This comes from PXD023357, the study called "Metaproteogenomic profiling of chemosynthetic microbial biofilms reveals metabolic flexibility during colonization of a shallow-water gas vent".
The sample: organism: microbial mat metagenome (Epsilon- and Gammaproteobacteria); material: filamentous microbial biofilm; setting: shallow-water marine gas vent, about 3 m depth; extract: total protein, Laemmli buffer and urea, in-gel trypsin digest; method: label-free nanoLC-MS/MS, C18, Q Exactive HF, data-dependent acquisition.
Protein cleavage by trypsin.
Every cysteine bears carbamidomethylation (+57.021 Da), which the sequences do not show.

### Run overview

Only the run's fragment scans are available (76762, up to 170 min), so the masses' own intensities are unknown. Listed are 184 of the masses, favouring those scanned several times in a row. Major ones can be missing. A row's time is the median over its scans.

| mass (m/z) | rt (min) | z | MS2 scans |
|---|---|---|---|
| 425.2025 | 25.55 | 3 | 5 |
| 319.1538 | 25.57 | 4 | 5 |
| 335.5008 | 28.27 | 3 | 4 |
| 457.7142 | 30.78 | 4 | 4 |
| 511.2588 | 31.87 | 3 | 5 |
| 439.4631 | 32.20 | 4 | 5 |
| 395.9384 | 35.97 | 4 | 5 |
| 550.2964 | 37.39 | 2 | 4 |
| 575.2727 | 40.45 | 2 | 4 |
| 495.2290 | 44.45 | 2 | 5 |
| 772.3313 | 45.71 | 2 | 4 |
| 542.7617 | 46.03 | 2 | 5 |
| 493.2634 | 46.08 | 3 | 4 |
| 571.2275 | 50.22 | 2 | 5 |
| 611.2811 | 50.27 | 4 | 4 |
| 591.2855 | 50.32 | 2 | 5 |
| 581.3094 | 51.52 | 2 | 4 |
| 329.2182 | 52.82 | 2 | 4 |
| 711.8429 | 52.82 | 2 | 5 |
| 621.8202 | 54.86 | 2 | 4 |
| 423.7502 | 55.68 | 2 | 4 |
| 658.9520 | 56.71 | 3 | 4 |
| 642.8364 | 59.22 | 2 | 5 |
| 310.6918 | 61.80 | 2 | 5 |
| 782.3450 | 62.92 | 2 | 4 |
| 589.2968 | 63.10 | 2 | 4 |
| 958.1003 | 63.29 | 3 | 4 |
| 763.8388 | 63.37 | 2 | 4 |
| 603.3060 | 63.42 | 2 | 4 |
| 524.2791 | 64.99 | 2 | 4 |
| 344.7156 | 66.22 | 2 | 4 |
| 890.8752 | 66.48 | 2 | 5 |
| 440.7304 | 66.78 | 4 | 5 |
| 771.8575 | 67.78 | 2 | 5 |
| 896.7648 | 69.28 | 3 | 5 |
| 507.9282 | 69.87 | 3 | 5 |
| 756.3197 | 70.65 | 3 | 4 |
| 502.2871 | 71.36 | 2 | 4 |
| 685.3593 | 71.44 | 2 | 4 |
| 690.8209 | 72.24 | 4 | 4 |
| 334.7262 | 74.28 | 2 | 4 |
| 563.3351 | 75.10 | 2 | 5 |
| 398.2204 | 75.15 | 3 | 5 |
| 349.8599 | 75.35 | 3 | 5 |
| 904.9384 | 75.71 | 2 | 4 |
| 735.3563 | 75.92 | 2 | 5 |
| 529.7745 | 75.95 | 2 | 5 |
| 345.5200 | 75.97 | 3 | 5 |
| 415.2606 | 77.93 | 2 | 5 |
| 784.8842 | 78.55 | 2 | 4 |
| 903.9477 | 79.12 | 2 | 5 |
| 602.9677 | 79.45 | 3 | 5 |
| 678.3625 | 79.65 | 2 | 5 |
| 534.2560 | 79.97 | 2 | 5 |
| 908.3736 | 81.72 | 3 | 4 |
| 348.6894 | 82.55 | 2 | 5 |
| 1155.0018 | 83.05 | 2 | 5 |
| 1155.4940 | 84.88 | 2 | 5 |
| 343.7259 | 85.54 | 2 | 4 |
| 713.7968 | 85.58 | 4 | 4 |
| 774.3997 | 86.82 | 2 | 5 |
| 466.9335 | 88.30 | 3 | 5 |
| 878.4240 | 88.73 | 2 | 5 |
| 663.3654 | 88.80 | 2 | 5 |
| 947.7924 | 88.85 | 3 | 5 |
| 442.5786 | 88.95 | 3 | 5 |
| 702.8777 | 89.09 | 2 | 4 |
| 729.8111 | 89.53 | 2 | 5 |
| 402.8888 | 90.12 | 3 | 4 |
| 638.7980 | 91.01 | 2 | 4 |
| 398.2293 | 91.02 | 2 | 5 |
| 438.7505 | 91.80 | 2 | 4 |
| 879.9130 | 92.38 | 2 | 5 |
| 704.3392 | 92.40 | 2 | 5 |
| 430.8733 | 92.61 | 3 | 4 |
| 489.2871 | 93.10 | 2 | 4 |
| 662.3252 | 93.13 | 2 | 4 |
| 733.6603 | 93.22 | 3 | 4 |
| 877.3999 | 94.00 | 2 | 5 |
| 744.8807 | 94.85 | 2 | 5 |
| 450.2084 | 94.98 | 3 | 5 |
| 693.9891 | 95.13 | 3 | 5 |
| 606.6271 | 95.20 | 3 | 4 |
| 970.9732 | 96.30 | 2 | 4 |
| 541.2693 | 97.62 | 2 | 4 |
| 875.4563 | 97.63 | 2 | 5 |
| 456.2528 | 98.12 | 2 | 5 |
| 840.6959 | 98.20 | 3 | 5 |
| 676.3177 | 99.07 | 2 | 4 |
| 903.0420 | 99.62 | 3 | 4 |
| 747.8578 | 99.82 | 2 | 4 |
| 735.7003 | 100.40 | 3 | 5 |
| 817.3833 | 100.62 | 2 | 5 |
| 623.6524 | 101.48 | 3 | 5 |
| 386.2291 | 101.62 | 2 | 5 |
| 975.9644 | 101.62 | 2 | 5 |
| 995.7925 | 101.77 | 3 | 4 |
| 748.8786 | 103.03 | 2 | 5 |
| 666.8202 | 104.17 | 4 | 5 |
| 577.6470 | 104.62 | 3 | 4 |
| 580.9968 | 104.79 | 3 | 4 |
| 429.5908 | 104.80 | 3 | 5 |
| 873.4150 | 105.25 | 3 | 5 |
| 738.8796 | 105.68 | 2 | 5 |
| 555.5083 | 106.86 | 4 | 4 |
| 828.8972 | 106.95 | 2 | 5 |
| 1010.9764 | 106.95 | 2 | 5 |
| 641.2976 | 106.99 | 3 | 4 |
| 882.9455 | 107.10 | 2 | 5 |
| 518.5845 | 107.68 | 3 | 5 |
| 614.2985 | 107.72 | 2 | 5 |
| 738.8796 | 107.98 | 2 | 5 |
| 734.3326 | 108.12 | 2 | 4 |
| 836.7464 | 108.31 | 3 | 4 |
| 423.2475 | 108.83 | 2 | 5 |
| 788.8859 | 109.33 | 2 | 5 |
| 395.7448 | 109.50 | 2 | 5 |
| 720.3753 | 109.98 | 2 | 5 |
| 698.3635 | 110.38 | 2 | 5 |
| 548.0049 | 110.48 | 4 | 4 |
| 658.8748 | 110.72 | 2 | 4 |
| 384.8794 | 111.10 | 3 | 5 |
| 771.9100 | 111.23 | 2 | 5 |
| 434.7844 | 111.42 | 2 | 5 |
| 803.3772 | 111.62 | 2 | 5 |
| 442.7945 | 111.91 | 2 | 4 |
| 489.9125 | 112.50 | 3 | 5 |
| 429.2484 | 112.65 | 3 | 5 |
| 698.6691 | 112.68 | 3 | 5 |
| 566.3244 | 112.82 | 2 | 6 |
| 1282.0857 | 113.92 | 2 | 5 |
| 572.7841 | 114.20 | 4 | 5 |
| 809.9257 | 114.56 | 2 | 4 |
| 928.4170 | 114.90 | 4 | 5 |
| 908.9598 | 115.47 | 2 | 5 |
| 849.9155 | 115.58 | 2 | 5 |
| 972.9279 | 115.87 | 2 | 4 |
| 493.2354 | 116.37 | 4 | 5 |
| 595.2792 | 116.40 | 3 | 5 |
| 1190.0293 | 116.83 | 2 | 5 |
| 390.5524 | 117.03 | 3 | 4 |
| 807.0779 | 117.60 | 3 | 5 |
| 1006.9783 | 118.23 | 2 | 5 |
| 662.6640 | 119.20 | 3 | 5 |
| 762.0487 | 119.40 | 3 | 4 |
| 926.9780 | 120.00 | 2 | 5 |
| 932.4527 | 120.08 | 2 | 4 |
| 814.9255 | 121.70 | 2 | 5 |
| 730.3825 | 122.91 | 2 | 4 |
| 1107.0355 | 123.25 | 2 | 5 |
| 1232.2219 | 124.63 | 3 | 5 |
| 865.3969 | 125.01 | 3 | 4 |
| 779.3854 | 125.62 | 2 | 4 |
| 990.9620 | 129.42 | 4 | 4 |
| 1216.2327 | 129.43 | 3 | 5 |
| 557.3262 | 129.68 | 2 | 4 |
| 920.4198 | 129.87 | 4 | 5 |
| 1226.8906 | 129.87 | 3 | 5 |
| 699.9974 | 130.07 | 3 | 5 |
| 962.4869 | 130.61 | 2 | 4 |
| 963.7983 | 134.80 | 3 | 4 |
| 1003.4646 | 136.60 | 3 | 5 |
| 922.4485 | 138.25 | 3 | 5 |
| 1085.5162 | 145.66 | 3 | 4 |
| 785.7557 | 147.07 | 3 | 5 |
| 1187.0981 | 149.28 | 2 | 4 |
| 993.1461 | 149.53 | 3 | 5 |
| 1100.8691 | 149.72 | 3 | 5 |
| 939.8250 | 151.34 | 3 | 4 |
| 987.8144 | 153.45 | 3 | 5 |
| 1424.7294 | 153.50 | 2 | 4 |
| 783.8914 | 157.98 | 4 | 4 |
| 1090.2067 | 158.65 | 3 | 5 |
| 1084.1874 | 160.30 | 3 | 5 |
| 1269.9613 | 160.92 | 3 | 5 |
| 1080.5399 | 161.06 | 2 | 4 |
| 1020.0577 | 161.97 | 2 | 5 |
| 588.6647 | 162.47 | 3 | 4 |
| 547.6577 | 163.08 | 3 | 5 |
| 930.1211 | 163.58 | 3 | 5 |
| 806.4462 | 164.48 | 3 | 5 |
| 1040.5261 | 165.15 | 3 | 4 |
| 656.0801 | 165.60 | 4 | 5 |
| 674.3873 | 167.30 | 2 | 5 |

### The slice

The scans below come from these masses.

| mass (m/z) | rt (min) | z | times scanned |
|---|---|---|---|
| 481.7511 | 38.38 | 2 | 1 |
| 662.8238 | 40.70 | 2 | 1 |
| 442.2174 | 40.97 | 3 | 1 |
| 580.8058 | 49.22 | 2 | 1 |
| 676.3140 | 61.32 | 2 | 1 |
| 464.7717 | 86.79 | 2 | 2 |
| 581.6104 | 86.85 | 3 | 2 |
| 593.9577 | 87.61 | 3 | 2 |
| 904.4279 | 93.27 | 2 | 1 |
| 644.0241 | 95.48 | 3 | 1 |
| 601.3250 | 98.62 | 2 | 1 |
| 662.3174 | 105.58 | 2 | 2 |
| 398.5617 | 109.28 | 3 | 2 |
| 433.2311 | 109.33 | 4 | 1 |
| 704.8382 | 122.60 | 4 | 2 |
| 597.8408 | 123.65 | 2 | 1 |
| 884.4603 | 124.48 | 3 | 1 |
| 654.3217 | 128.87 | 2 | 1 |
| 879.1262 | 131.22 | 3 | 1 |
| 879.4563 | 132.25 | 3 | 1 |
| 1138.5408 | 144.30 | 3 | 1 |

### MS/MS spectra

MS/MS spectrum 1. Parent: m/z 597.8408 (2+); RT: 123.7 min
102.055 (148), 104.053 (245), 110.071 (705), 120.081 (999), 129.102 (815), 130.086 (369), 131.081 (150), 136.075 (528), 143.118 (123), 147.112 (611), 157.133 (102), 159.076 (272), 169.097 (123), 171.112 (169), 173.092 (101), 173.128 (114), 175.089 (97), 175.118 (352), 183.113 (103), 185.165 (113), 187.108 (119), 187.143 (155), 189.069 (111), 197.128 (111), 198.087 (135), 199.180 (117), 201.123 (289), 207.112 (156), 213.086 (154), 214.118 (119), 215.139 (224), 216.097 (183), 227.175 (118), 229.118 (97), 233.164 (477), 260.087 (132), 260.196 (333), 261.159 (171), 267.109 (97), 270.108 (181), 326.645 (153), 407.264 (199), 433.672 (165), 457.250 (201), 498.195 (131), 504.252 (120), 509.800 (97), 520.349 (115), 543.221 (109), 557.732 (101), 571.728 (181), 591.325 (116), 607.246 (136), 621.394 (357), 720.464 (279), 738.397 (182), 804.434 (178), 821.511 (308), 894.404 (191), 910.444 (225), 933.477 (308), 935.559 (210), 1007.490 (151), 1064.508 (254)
Identified fragments: 120.081 [imm. F] | 129.102 [y1-H2O] | 147.112 [y1] | 130.086 [y1-NH3] | 621.394 [y5] | 260.196 [y2] | 821.511 [y7] | 720.464 [y6] | 159.076 [b2] | 935.559 [y8] | 407.264 [y3] | 131.081 [a2] | 520.349 [y4] | 509.800 [y9-H2O++]
Putative peptide: TGTNTVTLFIK
P(correct): 99%
Competing matches: none in contention

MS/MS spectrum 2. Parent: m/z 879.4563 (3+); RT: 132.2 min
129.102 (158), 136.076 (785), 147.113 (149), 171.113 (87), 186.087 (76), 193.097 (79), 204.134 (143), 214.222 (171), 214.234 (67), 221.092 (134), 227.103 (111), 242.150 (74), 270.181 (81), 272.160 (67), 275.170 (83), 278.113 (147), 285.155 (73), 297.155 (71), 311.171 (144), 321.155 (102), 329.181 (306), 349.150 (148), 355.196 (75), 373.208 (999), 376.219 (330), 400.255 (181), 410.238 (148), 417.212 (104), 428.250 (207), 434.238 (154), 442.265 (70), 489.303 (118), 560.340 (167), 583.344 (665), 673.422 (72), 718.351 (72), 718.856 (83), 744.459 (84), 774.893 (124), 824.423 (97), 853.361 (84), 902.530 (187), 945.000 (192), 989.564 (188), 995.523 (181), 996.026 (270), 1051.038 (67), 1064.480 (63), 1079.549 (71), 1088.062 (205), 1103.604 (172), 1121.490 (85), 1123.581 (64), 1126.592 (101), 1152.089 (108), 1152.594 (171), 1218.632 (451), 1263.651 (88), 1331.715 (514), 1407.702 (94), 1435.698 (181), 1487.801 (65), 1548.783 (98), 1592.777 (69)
Identified fragments: 373.208 [y3] | 136.076 [imm. Y] | 583.344 [y5] | 996.026 [y19++ isotope] | 1088.062 [y21++] | 945.000 [y18++] | 995.523 [y19++] | 1435.698 [y13] | 1152.594 [y23++ isotope] | 129.102 [y1-H2O] | 147.113 [y1] | 349.150 [internal-GYGA] | 278.113 [internal-GYG] | 221.092 [internal-GY] | 774.893 [y14++] | 227.103 [internal-PQ(deam)] | 1152.089 [y23++] | 1126.592 [y10] | 1548.783 [y14] | 824.423 [y15++] | 1263.651 [y11] | 171.113 [b2] | 718.856 [y13++ isotope] | 270.181 [internal-VIG] | 193.097 [internal-GY-CO] | 186.087 [internal-GQ] | 355.196 [y3-H2O] | 242.150 [internal-GAL] | 718.351 [y13++] | 1079.549 [y21-NH3++] | 1051.038 [y20-NH3++] | 1123.581 [y22++]
Putative peptide: LGYGAGQTGALVIGDHGQNMIPLPQ(deam)K
P(correct): 85%
Competing matches: something unlisted (prob. 15%)

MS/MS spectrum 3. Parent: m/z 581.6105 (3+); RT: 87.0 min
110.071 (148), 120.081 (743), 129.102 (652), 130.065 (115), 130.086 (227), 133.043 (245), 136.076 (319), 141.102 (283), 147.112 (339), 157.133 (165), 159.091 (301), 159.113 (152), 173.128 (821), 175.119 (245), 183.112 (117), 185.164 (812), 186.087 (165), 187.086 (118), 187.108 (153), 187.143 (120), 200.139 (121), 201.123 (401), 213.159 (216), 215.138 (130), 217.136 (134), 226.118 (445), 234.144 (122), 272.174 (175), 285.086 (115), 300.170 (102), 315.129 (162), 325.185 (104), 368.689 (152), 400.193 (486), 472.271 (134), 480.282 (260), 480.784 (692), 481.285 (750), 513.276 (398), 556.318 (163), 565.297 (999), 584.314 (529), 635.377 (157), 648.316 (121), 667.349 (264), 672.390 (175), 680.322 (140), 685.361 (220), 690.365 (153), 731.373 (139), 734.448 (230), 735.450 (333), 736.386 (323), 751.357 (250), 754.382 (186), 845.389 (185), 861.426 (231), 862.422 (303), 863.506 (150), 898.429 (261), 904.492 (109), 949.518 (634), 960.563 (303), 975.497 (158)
Identified fragments: 565.297 [y5] | 120.081 [imm. F] | 129.102 [y1-H2O] | 584.314 [b6] | 400.193 [b4] | 201.123 [y2-NH3] | 513.276 [b5] | 147.112 [y1] | 136.076 [imm. Y] | 667.349 [b7-H2O] | 898.429 [y8] | 751.357 [y7] | 133.043 [imm. C(cam)] | 130.086 [y1-NH3] | 685.361 [b7] | 845.389 [b8] | 556.318 [a6] | 680.322 [y6] | 200.139 [y2-H2O]
Putative peptide: RAGDIATCFADPSYAK
P(correct): 99%
Competing matches: none in contention

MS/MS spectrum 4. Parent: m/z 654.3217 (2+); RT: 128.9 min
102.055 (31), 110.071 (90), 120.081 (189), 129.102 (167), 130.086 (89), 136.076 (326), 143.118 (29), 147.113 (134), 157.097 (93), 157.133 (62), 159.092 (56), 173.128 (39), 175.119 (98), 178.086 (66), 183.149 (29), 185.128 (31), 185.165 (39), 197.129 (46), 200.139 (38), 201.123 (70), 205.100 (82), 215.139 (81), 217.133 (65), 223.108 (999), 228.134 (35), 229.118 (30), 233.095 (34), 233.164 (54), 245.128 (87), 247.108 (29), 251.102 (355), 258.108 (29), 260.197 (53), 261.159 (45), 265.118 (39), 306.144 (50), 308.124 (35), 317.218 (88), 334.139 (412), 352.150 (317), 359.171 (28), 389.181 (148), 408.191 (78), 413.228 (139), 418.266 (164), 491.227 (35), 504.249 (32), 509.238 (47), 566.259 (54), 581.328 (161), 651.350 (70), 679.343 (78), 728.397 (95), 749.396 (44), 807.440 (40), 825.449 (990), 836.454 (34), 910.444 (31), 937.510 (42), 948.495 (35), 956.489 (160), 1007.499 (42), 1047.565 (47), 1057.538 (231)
Identified fragments: 223.108 [a2] | 825.449 [y7] | 334.139 [b3-H2O] | 251.102 [b2] | 136.076 [imm. Y] | 352.150 [b3] | 1057.538 [y9] | 120.081 [imm. F] | 129.102 [y1-H2O] | 418.266 [y4] | 581.328 [y5] | 956.489 [y8] | 413.228 [y7++] | 147.113 [y1] | 728.397 [y6] | 130.086 [y1-NH3] | 317.218 [y3] | 245.128 [internal-PF] | 408.191 [internal-PFY] | 679.343 [internal-PFYTGL] | 217.133 [internal-PF-CO] | 566.259 [internal-PFYTG] | 260.197 [y2] | 509.238 [internal-PFYT] | 807.440 [y7-H2O] | 265.118 [internal-YT] | 233.095 [b2-H2O] | 247.108 [internal-YT-H2O]
Putative peptide: SYTMPFYTGLK
P(correct): 99%
Competing matches: none in contention

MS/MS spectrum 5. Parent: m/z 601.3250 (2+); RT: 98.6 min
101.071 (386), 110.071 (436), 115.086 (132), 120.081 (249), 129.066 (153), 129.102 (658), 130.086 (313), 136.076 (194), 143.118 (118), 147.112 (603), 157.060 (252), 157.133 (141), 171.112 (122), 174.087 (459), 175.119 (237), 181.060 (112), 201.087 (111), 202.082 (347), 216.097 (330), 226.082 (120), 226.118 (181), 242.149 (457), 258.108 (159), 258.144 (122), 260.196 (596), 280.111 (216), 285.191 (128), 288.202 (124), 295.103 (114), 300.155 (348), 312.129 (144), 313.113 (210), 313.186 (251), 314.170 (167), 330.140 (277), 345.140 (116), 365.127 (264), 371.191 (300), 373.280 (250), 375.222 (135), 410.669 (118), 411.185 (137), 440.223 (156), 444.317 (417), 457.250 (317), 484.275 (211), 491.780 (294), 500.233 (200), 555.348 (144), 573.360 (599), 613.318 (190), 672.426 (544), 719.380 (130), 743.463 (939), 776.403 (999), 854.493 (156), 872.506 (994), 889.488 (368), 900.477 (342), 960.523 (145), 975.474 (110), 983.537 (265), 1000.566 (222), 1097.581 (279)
Identified fragments: 872.506 [y8] | 743.463 [y7] | 129.102 [y1-H2O] | 147.112 [y1] | 573.360 [y5] | 260.196 [y2] | 672.426 [y6] | 174.087 [a2] | 444.317 [y4] | 101.071 [imm. Q] | 300.155 [internal-EAV] | 202.082 [b2] | 216.097 [internal-SQ] | 130.086 [y1-NH3] | 371.191 [internal-AVT(fo)A] | 491.780 [y9-H2O++] | 330.140 [b3] | 983.537 [y9-NH3] | 373.280 [y3] | 1000.566 [y9] | 313.113 [b3-NH3] | 314.170 [internal-T(fo)AI] | 258.108 [internal-QE] | 854.493 [y8-H2O] | 555.348 [y5-H2O] | 312.129 [b3-H2O] | 171.112 [internal-AV] | 143.118 [internal-AV-CO] | 345.140 [internal-SQE] | 201.087 [internal-EA]
Putative peptide: NSQEAVT(fo)AILK
P(correct): 90%
Competing matches: none in contention

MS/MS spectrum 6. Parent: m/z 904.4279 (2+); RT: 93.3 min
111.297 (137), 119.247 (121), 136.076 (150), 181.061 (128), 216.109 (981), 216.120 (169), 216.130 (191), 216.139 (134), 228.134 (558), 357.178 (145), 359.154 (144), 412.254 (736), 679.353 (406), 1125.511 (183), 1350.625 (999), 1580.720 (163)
Identified fragments: 1350.625 [y11] | 228.134 [b2] | 679.353 [y5] | 1125.511 [y9] | 1580.720 [y13] | 136.076 [imm. Y] | 357.178 [b3] | 359.154 [internal-QET]
Putative peptide: VQETPQS(fo)ETTPFYPR
P(correct): 15%
Competing matches: VQETPQSET(fo)TPFYPR (prob. 10%); VQETPQSETT(fo)PFYPR (prob. 10%); something unlisted (prob. 65%)
Same sequence; the site is what is uncertain.

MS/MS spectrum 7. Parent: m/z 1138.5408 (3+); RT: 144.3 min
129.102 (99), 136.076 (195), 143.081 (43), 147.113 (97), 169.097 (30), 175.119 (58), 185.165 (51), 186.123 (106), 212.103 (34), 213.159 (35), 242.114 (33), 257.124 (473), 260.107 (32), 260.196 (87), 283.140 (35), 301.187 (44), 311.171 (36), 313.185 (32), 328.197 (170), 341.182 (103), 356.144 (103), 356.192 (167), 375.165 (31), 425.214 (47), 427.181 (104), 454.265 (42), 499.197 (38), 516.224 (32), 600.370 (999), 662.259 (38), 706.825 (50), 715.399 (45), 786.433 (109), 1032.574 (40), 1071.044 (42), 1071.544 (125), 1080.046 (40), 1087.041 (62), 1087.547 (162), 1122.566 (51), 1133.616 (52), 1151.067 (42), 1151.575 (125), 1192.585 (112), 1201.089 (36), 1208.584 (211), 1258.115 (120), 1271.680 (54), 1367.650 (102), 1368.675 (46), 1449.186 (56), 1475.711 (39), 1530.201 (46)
Identified fragments: none
Putative peptide: no confident match

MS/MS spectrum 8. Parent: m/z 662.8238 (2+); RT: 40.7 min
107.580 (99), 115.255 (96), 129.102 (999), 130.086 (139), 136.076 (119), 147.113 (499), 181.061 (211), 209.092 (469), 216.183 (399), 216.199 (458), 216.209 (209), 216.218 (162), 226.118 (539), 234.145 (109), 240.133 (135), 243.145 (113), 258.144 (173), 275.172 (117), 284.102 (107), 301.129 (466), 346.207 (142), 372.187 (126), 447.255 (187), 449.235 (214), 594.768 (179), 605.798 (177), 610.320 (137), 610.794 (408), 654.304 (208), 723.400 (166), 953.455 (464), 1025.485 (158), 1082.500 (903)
Identified fragments: 129.102 [y1-H2O] | 1082.500 [y9] | 226.118 [b2-NH3] | 147.113 [y1] | 953.455 [y8] | 449.235 [internal-LYTA] | 654.304 [p-NH3++] | 447.255 [y4] | 605.798 [y10++] | 258.144 [y2-NH3] | 723.400 [y6] | 346.207 [y3] | 130.086 [y1-NH3] | 610.320 [y5] | 372.187 [b3] | 136.076 [imm. Y] | 275.172 [y2] | 243.145 [b2]
Putative peptide: NKEDDLYTAQK
P(correct): 99%
Competing matches: none in contention

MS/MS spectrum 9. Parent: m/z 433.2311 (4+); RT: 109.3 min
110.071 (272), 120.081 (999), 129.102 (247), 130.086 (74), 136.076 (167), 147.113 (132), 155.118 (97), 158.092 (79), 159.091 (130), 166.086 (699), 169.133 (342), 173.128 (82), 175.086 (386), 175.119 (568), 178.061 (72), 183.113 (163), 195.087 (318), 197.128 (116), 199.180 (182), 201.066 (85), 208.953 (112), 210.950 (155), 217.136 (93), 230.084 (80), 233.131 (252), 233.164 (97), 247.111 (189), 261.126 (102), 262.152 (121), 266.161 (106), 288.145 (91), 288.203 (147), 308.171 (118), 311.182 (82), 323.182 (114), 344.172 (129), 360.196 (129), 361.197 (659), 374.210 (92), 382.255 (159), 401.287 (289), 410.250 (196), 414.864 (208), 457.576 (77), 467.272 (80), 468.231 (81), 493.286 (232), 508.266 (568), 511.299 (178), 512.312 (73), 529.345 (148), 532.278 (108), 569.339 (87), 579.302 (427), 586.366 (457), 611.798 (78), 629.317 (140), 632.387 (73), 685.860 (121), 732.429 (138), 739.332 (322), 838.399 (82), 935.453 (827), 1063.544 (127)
Identified fragments: 120.081 [imm. F] | 935.453 [y7] | 361.197 [y2] | 175.119 [y1] | 508.266 [y3] | 579.302 [y4] | 169.133 [internal-PV-CO] | 739.332 [y5] | 195.087 [internal-GH] | 110.071 [imm. H] | 233.131 [internal-M(ox)L-CO] | 247.111 [b2] | 183.113 [b2-CH4SO] | 629.317 [y10++] | 159.091 [imm. W] | 360.196 [b3] | 344.172 [y2-NH3] | 1063.544 [y8] | 685.860 [y11++] | 308.171 [internal-IGH] | 197.128 [internal-PV] | 323.182 [internal-GHK] | 532.278 [y8++] | 266.161 [internal-HK] | 261.126 [internal-M(ox)L] | 374.210 [internal-M(ox)LI] | 838.399 [y6] | 468.231 [y7++] | 158.092 [y1-NH3] | 457.576 [y11+++]
Putative peptide: VM(ox)LIGHKPVCAFWR
P(correct): 99%
Competing matches: none in contention

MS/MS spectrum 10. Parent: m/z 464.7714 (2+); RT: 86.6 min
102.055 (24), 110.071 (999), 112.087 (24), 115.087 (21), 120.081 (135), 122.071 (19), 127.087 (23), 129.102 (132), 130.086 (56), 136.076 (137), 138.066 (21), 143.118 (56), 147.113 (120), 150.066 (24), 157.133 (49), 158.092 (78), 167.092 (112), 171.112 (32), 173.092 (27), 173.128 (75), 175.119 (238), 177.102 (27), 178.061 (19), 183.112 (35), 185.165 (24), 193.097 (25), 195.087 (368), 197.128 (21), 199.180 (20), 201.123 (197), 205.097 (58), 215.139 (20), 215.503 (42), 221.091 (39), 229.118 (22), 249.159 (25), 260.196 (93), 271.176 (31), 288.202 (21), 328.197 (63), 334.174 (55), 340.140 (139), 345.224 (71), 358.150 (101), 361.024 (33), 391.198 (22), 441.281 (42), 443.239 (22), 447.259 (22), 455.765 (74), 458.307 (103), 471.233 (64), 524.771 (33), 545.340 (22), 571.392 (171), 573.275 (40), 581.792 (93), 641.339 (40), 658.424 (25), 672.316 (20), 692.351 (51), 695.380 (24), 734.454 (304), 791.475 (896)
Identified fragments: 110.071 [imm. H] | 791.475 [y7] | 195.087 [b2] | 734.454 [y6] | 175.119 [y1] | 571.392 [y5] | 340.140 [b3-H2O] | 136.076 [imm. Y] | 167.092 [a2] | 458.307 [y4] | 358.150 [b3] | 158.092 [y1-NH3] | 455.765 [p-H2O++] | 345.224 [y3] | 471.233 [b4] | 328.197 [y3-NH3] | 143.118 [internal-LG-CO] | 334.174 [internal-GYL] | 441.281 [y4-NH3] | 641.339 [b6] | 221.091 [internal-GY] | 171.112 [internal-LG] | 271.176 [y2-NH3] | 193.097 [internal-GY-CO] | 112.087 [imm. R-NH3] | 447.259 [internal-GYLL] | 443.239 [a4] | 288.202 [y2]
Putative peptide: HGYLLGLR
P(correct): 99%
Competing matches: none in contention

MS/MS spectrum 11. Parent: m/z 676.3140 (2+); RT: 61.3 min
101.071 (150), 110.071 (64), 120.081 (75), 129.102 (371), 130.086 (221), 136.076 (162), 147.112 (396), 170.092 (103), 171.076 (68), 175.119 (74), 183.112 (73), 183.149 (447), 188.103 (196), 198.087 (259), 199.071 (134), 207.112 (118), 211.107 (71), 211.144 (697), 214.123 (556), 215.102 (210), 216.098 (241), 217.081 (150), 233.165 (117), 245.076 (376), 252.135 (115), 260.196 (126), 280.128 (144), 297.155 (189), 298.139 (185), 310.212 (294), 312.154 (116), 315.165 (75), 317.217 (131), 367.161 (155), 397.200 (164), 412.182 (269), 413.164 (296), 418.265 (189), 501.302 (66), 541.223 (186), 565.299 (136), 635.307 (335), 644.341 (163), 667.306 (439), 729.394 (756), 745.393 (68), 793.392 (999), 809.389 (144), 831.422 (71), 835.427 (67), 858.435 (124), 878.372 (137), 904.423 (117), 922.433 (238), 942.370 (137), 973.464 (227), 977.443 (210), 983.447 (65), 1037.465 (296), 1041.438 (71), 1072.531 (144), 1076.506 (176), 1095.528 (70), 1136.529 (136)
Identified fragments: 793.392 [y7] | 729.394 [y7-CH4SO] | 667.306 [p-H2O++] | 147.112 [y1] | 245.076 [internal-DQ(deam)] | 129.102 [y1-H2O] | 413.164 [b4-NH3] | 1037.465 [y9] | 412.182 [b4-H2O] | 198.087 [b2-H2O] | 216.098 [b2] | 922.433 [y8] | 973.464 [y9-CH4SO] | 130.086 [y1-NH3] | 215.102 [internal-VD] | 188.103 [a2] | 297.155 [b3-H2O] | 418.265 [y4] | 541.223 [b5-H2O] | 298.139 [b3-NH3] | 397.200 [y7++] | 101.071 [a1] | 217.081 [internal-DQ(deam)-CO] | 1072.531 [y10-CH4SO] | 565.299 [y5] | 1136.529 [y10] | 199.071 [b2-NH3] | 317.217 [y3] | 260.196 [y2] | 858.435 [y8-CH4SO] | 904.423 [y8-H2O] | 315.165 [b3] | 501.302 [y5-CH4SO]
Putative peptide: QSVDQ(deam)PMM(ox)TGIK
P(correct): 95%
Competing matches: QSVDQ(deam)PM(ox)MTGIK (prob. 5%)
Same sequence; the site is what is uncertain.

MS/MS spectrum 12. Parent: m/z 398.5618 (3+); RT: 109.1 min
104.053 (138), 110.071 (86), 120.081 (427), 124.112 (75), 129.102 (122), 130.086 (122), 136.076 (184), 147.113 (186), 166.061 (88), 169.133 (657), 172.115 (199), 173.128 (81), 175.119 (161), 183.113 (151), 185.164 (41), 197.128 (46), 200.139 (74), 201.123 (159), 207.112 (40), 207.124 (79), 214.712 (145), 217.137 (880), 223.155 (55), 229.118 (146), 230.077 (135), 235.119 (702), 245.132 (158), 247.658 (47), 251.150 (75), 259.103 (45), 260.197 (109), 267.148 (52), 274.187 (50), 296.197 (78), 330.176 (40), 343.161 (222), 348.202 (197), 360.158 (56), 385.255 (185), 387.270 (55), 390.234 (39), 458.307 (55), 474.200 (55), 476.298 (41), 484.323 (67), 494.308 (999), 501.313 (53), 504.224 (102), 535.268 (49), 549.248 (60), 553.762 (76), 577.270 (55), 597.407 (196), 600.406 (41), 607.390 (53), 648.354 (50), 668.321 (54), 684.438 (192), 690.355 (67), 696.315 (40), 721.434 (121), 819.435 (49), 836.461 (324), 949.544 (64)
Identified fragments: 494.308 [y4] | 217.137 [a2] | 836.461 [y7] | 343.161 [internal-LDN] | 348.202 [internal-IPH] | 147.113 [y1] | 245.132 [b2] | 104.053 [imm. M] | 130.086 [y1-NH3] | 129.102 [y1-H2O] | 721.434 [y6] | 260.197 [y2] | 110.071 [imm. H] | 949.544 [y8] | 360.158 [internal-MLD] | 474.200 [internal-MLDN] | 607.390 [y5] | 819.435 [y7-NH3] | 247.658 [y4++] | 476.298 [y4-H2O]
Putative peptide: IMLDNIPHIK
P(correct): 99%
Competing matches: none in contention

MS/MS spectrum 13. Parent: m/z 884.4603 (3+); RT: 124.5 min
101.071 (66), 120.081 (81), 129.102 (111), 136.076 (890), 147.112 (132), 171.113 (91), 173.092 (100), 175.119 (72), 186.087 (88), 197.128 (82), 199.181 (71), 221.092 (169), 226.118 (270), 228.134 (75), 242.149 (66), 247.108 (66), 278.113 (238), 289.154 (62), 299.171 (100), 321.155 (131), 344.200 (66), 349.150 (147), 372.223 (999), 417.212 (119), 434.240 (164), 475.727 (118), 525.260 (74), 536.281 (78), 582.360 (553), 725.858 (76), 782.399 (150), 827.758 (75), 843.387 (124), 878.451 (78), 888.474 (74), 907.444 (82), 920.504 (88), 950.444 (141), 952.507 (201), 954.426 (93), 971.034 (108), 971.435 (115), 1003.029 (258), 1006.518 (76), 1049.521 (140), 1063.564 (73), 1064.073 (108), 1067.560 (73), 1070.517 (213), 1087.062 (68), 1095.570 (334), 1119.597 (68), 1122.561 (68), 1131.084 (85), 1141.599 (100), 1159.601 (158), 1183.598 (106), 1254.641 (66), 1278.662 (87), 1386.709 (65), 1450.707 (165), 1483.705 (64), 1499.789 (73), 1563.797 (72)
Against scan 2, this peptide measures about 15.01 Da heavier. Shared peaks include scan 2's b2 and y1. Moved by the same mass, divided by the ion's charge: scan 2's y10 to 1141.599, y11 to 1278.662, y13 to 1450.707, y13++ to 725.858, y14 to 1563.797.
Identified fragments: 372.223 [y3] | 136.076 [imm. Y] | 582.360 [y5] | 1095.570 [y21++] | 226.118 [internal-PQ] | 1003.029 [y19++] | 278.113 [internal-GYG] | 952.507 [y18++] | 221.092 [internal-GY] | 1450.707 [y13] | 1159.601 [y23++] | 782.399 [y14++] | 349.150 [internal-GYGA] | 147.112 [y1] | 129.102 [y1-H2O] | 971.034 [y19-CH4SO++] | 1064.073 [y21-CH4SO++ isotope] | 1141.599 [y10] | 171.113 [b2] | 920.504 [y18-CH4SO++] | 186.087 [internal-GQ] | 1278.662 [y11] | 1131.084 [y22++] | 878.451 [p-H2O+++] | 725.858 [y13++] | 827.758 [y24+++] | 888.474 [y16++] | 1067.560 [y9-NH3] | 1063.564 [y21-CH4SO++] | 1499.789 [y14-CH4SO] | 1563.797 [y14] | 1087.062 [y21-NH3++] | 101.071 [imm. Q] | 242.149 [internal-GAL] | 1386.709 [y13-CH4SO]
Putative peptide: LGYGAGQTGALVIGDHGQNM(ox)IPLPQK
P(correct): 99%
Competing matches: none in contention

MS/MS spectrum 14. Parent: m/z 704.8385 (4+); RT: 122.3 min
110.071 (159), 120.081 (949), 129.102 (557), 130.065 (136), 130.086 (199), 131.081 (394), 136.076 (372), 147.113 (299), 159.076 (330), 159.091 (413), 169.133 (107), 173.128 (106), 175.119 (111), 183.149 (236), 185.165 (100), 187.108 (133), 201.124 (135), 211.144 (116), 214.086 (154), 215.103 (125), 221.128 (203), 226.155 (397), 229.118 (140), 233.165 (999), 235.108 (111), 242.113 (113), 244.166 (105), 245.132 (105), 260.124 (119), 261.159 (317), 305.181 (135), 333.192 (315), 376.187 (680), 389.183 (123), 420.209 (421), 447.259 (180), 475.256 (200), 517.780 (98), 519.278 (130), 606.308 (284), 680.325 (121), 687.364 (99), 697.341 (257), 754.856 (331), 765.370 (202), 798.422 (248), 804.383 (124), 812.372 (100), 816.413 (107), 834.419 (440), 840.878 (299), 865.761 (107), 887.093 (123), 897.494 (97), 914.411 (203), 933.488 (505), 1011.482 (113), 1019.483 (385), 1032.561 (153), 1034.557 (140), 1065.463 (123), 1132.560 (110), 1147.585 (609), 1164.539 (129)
Identified fragments: 120.081 [imm. F] | 1147.585 [y9-H2O] | 129.102 [y1-H2O] | 159.091 [imm. W] | 131.081 [a2] | 136.076 [imm. Y] | 754.856 [y13++] | 159.076 [b2] | 333.192 [y2] | 840.878 [y15++] | 147.113 [y1] | 697.341 [y12++] | 798.422 [y6] | 130.086 [y1-NH3] | 110.071 [imm. H] | 1034.557 [y8] | 389.183 [b4-H2O] | 260.124 [b3] | 242.113 [b3-H2O] | 812.372 [y14++] | 517.780 [y8++] | 897.494 [y7]
Putative peptide: SATFMPKPLYGDN(deam)GNGMHVHQSIWK
P(correct): 85%
Competing matches: something unlisted (prob. 15%)

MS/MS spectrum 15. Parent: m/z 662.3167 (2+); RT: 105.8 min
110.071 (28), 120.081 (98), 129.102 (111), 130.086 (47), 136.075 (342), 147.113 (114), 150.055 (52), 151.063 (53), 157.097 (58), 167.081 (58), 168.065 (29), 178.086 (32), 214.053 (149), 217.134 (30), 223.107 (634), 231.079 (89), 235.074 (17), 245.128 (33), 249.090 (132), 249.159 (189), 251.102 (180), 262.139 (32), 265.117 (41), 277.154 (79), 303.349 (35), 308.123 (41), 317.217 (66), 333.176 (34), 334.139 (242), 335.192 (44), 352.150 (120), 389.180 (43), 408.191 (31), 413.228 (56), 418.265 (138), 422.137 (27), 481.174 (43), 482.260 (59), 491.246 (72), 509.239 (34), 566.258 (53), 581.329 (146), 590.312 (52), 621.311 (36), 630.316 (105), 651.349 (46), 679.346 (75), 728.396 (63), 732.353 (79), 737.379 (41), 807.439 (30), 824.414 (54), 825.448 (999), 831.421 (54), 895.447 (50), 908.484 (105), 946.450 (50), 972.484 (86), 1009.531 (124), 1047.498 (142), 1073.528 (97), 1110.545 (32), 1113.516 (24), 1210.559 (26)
Compared with scan 4, this peptide measures about 15.99 Da heavier. Recurring here: scan 4's b3, y1, y3, y4, y5, y6, y7 and y7++. Moved by the same mass: that scan's y8 to 972.484, y9 to 1073.528.
Identified fragments: 825.448 [y7] | 223.107 [a2] | 136.075 [imm. Y] | 334.139 [b3-H2O] | 251.102 [b2] | 581.329 [y5] | 418.265 [y4] | 249.090 [internal-TM(ox)] | 1009.531 [y9-CH4SO] | 352.150 [b3] | 147.113 [y1] | 129.102 [y1-H2O] | 630.316 [p-CH4SO++] | 908.484 [y8-CH4SO] | 120.081 [imm. F] | 1073.528 [y9] | 231.079 [internal-TM(ox)-H2O] | 972.484 [y8] | 679.346 [internal-PFYTGL] | 317.217 [y3] | 728.396 [y6] | 413.228 [y7++] | 566.258 [internal-PFYTG] | 130.086 [y1-NH3] | 481.174 [b4-H2O] | 265.117 [internal-YT] | 509.239 [internal-PFYT] | 245.128 [internal-PF] | 408.191 [internal-PFY] | 217.134 [internal-PF-CO] | 807.439 [y7-H2O] | 1113.516 [b10-CH4SO]
Putative peptide: SYTM(ox)PFYTGLK
P(correct): 99%
Competing matches: none in contention

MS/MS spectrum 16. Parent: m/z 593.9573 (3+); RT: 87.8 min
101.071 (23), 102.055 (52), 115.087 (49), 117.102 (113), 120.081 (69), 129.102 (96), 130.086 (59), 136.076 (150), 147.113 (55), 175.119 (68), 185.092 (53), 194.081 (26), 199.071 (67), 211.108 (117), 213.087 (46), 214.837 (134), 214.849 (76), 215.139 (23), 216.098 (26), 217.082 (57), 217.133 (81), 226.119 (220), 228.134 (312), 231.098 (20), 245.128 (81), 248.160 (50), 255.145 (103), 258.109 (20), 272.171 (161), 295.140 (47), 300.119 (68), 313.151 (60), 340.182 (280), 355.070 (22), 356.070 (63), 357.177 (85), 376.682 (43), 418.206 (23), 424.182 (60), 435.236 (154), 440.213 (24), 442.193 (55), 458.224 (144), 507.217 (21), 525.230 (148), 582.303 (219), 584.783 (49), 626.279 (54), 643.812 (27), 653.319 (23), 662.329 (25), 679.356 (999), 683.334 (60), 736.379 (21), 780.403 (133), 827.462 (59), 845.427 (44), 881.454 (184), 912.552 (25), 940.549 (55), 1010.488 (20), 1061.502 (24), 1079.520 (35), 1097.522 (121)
Identified fragments: 679.356 [y5] | 228.134 [b2] | 340.182 [y5++] | 226.119 [internal-PQ] | 582.303 [y4] | 881.454 [y7] | 272.171 [y2] | 435.236 [y3] | 136.076 [imm. Y] | 458.224 [b4] | 780.403 [y6] | 1097.522 [y9] | 211.108 [b2-NH3] | 255.145 [y2-NH3] | 357.177 [b3] | 245.128 [internal-PF] | 217.133 [internal-PF-CO] | 120.081 [imm. F] | 175.119 [y1] | 199.071 [internal-SE-H2O] | 313.151 [internal-PQS] | 683.334 [b6] | 217.082 [internal-SE] | 442.193 [internal-PQSE] | 102.055 [imm. E] | 295.140 [internal-PQS-H2O] | 213.087 [internal-ET-H2O] | 1079.520 [y9-H2O] | 216.098 [internal-QS] | 662.329 [y5-NH3] | 440.213 [b4-H2O] | 101.071 [imm. Q] | 418.206 [y3-NH3] | 231.098 [internal-ET] | 258.109 [internal-QE] | 1010.488 [y8]
Putative peptide: VQETPQSETTPFYPR
P(correct): 99%
Competing matches: none in contention

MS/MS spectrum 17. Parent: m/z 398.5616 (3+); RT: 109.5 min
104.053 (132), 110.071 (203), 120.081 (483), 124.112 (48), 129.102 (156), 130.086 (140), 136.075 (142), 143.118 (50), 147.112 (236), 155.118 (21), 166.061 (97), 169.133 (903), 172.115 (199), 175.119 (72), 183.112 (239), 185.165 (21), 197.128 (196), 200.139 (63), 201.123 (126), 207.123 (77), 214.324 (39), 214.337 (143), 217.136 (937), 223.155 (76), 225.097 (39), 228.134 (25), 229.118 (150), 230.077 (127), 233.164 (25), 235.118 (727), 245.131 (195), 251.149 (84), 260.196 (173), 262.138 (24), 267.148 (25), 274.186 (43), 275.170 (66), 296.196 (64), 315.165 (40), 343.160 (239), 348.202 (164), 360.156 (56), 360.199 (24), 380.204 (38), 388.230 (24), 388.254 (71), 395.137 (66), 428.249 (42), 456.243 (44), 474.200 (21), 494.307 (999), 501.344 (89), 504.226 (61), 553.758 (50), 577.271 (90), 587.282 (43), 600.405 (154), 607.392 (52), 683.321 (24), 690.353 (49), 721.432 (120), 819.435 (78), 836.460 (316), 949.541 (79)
The same precursor as scan 12 and at about the same time. Recurring here: that scan's b2, y1, y2, y4, y5, y6, y7 and y8.
Identified fragments: 494.307 [y4] | 217.136 [a2] | 836.460 [y7] | 343.160 [internal-LDN] | 147.112 [y1] | 110.071 [imm. H] | 245.131 [b2] | 260.196 [y2] | 348.202 [internal-IPH] | 129.102 [y1-H2O] | 130.086 [y1-NH3] | 104.053 [imm. M] | 721.432 [y6] | 949.541 [y8] | 819.435 [y7-NH3] | 360.156 [internal-MLD] | 607.392 [y5] | 456.243 [internal-LDNI] | 587.282 [b5] | 474.200 [internal-MLDN]
Putative peptide: IMLDNIPHIK
P(correct): 99%
Competing matches: none in contention

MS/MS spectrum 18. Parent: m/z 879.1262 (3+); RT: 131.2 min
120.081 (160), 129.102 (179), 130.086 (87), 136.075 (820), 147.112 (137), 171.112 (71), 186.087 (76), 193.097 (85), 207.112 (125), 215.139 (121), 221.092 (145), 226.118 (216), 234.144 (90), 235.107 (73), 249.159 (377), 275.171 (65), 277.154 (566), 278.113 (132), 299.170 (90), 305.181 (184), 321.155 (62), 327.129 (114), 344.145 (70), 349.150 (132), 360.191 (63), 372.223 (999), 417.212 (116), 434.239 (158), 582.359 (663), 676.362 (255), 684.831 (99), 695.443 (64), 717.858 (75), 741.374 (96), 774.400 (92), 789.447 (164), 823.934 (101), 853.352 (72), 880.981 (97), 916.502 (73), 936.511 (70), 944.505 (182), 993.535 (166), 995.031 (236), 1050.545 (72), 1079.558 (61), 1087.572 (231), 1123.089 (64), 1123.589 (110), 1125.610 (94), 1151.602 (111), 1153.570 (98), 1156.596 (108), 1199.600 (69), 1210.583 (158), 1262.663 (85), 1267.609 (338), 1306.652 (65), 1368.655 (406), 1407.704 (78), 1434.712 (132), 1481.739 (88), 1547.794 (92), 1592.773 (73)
Relative to scan 2, this peptide measures about 0.99 Da lighter. Shared peaks include scan 2's b2 and y1. Moved by the same mass: scan 2's y3 to 372.223, y5 to 582.359, y10 to 1125.610, y11 to 1262.663, y13 to 1434.712.
Identified fragments: 372.223 [y3] | 136.075 [imm. Y] | 582.359 [y5] | 995.031 [y19++] | 1087.572 [y21++] | 226.118 [internal-PQ] | 944.505 [y18++] | 129.102 [y1-H2O] | 221.092 [internal-GY] | 147.112 [y1] | 1434.712 [y13] | 349.150 [internal-GYGA] | 278.113 [internal-GYG] | 1151.602 [y23++] | 1123.589 [y22++ isotope] | 823.934 [y15++] | 1125.610 [y10] | 774.400 [y14++] | 1547.794 [y14] | 130.086 [y1-NH3] | 1262.663 [y11] | 193.097 [internal-GY-CO] | 186.087 [internal-GQ] | 717.858 [y13++] | 1050.545 [y20-NH3++] | 171.112 [b2] | 275.171 [y2] | 1123.089 [y22++] | 695.443 [y6]
Putative peptide: LGYGAGQTGALVIGDHGQNMIPLPQK
P(correct): 99%
Competing matches: none in contention

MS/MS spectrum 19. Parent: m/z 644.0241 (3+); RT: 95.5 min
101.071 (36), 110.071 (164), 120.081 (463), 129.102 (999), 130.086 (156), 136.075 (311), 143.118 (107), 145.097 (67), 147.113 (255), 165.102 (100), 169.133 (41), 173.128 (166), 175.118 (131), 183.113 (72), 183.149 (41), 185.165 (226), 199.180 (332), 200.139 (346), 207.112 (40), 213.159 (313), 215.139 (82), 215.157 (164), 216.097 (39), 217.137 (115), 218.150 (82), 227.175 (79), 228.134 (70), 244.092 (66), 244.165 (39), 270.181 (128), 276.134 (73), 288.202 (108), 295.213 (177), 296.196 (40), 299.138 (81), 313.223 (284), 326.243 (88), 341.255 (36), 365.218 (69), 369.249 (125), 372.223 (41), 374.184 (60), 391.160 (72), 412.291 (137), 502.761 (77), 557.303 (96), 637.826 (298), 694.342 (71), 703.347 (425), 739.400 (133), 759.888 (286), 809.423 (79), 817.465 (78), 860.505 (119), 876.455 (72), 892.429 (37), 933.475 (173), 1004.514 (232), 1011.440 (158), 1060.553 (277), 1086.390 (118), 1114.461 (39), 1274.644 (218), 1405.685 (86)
Identified fragments: 129.102 [y1-H2O] | 120.081 [imm. F] | 703.347 [y15++] | 200.139 [b2] | 213.159 [internal-LV] | 637.826 [y14++] | 759.888 [y16++] | 313.223 [b3] | 147.113 [y1] | 1004.514 [y10] | 185.165 [internal-LV-CO] | 1274.644 [y14] | 295.213 [b3-H2O] | 933.475 [y9] | 110.071 [imm. H] | 130.086 [y1-NH3] | 412.291 [b4] | 739.400 [y7] | 326.243 [internal-LVI] | 1405.685 [y15] | 218.150 [y2] | 809.423 [y17++] | 502.761 [y10++] | 183.113 [y3++] | 876.455 [y8] | 694.342 [y15-H2O++] | 228.134 [internal-GVA] | 365.218 [y3] | 296.196 [b3-NH3] | 341.255 [internal-KLV]
Putative peptide: AKLVIMGGGVAGHTTATFAK
P(correct): 99%
Competing matches: none in contention

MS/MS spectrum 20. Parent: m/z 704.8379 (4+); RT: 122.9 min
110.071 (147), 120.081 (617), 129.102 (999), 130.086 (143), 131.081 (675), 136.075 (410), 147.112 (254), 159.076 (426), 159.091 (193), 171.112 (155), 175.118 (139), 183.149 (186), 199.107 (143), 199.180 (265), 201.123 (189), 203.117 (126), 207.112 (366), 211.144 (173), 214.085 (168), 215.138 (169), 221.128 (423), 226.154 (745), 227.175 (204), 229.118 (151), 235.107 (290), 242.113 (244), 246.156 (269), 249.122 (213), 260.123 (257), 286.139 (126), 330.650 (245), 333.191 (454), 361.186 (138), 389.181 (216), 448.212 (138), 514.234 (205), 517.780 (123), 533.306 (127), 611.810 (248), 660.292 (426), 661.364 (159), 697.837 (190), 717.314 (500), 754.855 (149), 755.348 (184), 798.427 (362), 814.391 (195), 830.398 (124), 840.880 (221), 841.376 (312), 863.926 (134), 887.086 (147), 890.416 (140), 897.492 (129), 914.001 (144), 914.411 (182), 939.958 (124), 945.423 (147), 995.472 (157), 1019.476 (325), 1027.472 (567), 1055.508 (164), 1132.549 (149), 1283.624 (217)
The same precursor as scan 14. A modification may sit on another residue here, which would move the fragments between the two sites. Shared peaks include scan 14's b3, y1, y2, y6, y7, y8++, y13++ and y15++.
Identified fragments: 129.102 [y1-H2O] | 131.081 [a2] | 120.081 [imm. F] | 1027.472 [y18++] | 333.191 [y2] | 159.076 [b2] | 136.075 [imm. Y] | 798.427 [y6] | 841.376 [y15++ isotope] | 260.123 [b3] | 147.112 [y1] | 611.810 [y10++] | 242.113 [b3-H2O] | 840.880 [y15++] | 389.181 [b4-H2O] | 159.091 [imm. W] | 697.837 [y12++] | 661.364 [y5] | 754.855 [y13++] | 110.071 [imm. H] | 130.086 [y1-NH3] | 897.492 [y7] | 533.306 [y4] | 517.780 [y8++]
Putative peptide: SATFMPKPLYGDNGN(deam)GMHVHQSIWK
P(correct): 90%
Competing matches: SATFMPKPLYGDN(deam)GNGMHVHQSIWK (prob. 10%)
Same sequence; the site is what is uncertain.

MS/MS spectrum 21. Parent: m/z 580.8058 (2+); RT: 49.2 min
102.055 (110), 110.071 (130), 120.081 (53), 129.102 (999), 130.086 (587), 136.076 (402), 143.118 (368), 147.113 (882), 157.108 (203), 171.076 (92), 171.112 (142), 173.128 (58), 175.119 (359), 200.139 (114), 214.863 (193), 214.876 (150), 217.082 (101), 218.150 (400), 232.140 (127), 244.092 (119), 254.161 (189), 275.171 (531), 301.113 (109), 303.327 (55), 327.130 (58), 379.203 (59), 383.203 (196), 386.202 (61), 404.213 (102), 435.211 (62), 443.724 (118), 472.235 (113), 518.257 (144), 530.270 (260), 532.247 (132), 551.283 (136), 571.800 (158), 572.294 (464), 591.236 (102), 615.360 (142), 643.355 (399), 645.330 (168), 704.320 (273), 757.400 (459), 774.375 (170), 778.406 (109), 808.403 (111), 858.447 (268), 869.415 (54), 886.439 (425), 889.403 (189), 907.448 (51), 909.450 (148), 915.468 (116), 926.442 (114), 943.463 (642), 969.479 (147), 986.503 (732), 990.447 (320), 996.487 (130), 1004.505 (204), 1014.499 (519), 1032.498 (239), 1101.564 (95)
Identified fragments: 129.102 [y1-H2O] | 147.113 [y1] | 986.503 [a9] | 943.463 [b8] | 130.086 [y1-NH3] | 275.171 [y3] | 1014.499 [b9] | 572.294 [p-NH3++] | 757.400 [b6] | 886.439 [b7] | 218.150 [y2] | 643.355 [b5] | 858.447 [a7] | 530.270 [b4] | 1004.505 [y9] | 383.203 [b3] | 254.161 [b2] | 571.800 [p-H2O++] | 518.257 [y5] | 615.360 [a5] | 996.487 [b9-H2O] | 244.092 [internal-NE] | 443.724 [b7++] | 915.468 [a8] | 926.442 [b8-NH3] | 200.139 [y2-H2O] | 472.235 [b8++] | 102.055 [imm. E] | 778.406 [y7] | 301.113 [internal-NEG] | 404.213 [y4] | 435.211 [b7-NH3++] | 386.202 [y4-H2O] | 379.203 [b6++] | 869.415 [b7-NH3] | 120.081 [imm. F] | 907.448 [y8]
Putative peptide: RPEFINEGAK
P(correct): 99%
Competing matches: none in contention

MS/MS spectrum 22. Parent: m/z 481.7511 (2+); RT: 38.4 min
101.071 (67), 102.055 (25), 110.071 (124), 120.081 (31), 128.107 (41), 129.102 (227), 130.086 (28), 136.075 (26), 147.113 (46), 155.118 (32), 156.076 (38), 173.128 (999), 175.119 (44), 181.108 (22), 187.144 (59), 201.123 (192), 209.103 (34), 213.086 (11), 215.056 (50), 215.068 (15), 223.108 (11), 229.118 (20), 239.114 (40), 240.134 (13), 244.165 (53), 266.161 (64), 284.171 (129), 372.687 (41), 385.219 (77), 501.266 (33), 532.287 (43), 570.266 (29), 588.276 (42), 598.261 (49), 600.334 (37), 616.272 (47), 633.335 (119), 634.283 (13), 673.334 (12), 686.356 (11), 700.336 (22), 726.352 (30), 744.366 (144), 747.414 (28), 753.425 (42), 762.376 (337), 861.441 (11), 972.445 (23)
Identified fragments: 173.128 [a2] | 762.376 [y6] | 129.102 [y1-H2O] | 201.123 [b2] | 744.366 [y6-H2O] | 284.171 [y2] | 110.071 [imm. H] | 633.335 [y5] | 385.219 [y3] | 266.161 [y2-H2O] | 147.113 [y1] | 532.287 [y4] | 372.687 [y6-H2O++] | 239.114 [internal-TH] | 120.081 [imm. F] | 130.086 [y1-NH3] | 102.055 [imm. E] | 229.118 [internal-VE] | 861.441 [y7]
Putative peptide: TVETFTHK
P(correct): 99%
Competing matches: none in contention

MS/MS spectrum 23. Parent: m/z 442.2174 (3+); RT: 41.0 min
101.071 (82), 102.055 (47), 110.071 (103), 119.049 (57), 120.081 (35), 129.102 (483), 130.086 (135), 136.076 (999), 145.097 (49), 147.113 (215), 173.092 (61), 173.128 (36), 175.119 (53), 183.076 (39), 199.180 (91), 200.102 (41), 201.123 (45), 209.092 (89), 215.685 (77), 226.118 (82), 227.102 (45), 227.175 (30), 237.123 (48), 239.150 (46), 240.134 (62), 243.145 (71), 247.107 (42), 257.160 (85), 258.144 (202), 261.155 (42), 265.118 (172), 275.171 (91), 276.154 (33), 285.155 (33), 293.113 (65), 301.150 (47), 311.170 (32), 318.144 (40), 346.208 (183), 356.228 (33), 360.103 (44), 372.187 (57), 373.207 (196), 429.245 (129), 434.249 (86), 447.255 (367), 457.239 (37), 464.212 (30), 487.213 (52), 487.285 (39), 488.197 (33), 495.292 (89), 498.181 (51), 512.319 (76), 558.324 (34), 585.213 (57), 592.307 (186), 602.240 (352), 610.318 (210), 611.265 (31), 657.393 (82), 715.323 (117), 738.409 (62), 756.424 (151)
Same neutral mass as scan 8, in a different charge state and at about the same time. Shared peaks include that scan's b2, b3, y1, y2, y3, y4 and y5.
Identified fragments: 136.076 [imm. Y] | 129.102 [y1-H2O] | 447.255 [y4] | 602.240 [b5] | 147.113 [y1] | 610.318 [y5] | 258.144 [y2-NH3] | 592.307 [y5-H2O] | 346.208 [y3] | 265.118 [internal-YT] | 130.086 [y1-NH3] | 429.245 [y4-H2O] | 715.323 [b6] | 275.171 [y2] | 257.160 [y2-H2O] | 101.071 [imm. Q] | 226.118 [b2-NH3] | 243.145 [b2] | 293.113 [b5-NH3++] | 173.092 [internal-TA] | 585.213 [b5-NH3] | 372.187 [b3] | 487.213 [b4] | 145.097 [internal-TA-CO] | 237.123 [internal-YT-CO] | 102.055 [imm. E] | 301.150 [internal-TAQ] | 360.103 [internal-EDD] | 247.107 [internal-YT-H2O] | 200.102 [internal-AQ] | 488.197 [internal-KEDD] | 464.212 [internal-YTAQ]
Putative peptide: NKEDDLYTAQK
P(correct): 99%
Competing matches: none in contention

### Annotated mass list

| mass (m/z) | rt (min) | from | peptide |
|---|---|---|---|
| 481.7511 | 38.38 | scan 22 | TVETFTHK |
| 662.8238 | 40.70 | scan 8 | NKEDDLYTAQK |
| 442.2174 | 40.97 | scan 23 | NKEDDLYTAQK |
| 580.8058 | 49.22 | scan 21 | RPEFINEGAK |
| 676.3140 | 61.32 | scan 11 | QSVDQ(deam)PMM(ox)TGIK (site uncertain) |
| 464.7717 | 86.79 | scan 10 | HGYLLGLR |
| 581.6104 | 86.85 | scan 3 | RAGDIATCFADPSYAK |
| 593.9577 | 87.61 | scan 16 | VQETPQSETTPFYPR |
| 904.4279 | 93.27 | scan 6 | VQETPQS(fo)ETTPFYPR (only a guess) |
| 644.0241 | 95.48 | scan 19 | AKLVIMGGGVAGHTTATFAK |
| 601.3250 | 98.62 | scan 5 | NSQEAVT(fo)AILK |
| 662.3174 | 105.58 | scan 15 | SYTM(ox)PFYTGLK |
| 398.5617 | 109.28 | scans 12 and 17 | IMLDNIPHIK |
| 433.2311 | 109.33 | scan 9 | VM(ox)LIGHKPVCAFWR |
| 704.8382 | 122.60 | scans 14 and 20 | SATFMPKPLYGDNGN(deam)GMHVHQSIWK (site uncertain) |
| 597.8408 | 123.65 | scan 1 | TGTNTVTLFIK |
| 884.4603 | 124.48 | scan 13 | LGYGAGQTGALVIGDHGQNM(ox)IPLPQK |
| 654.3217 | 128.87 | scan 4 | SYTMPFYTGLK |
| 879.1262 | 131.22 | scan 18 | LGYGAGQTGALVIGDHGQNMIPLPQK |
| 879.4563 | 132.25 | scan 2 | LGYGAGQTGALVIGDHGQNMIPLPQ(deam)K |
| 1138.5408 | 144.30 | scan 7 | unassigned |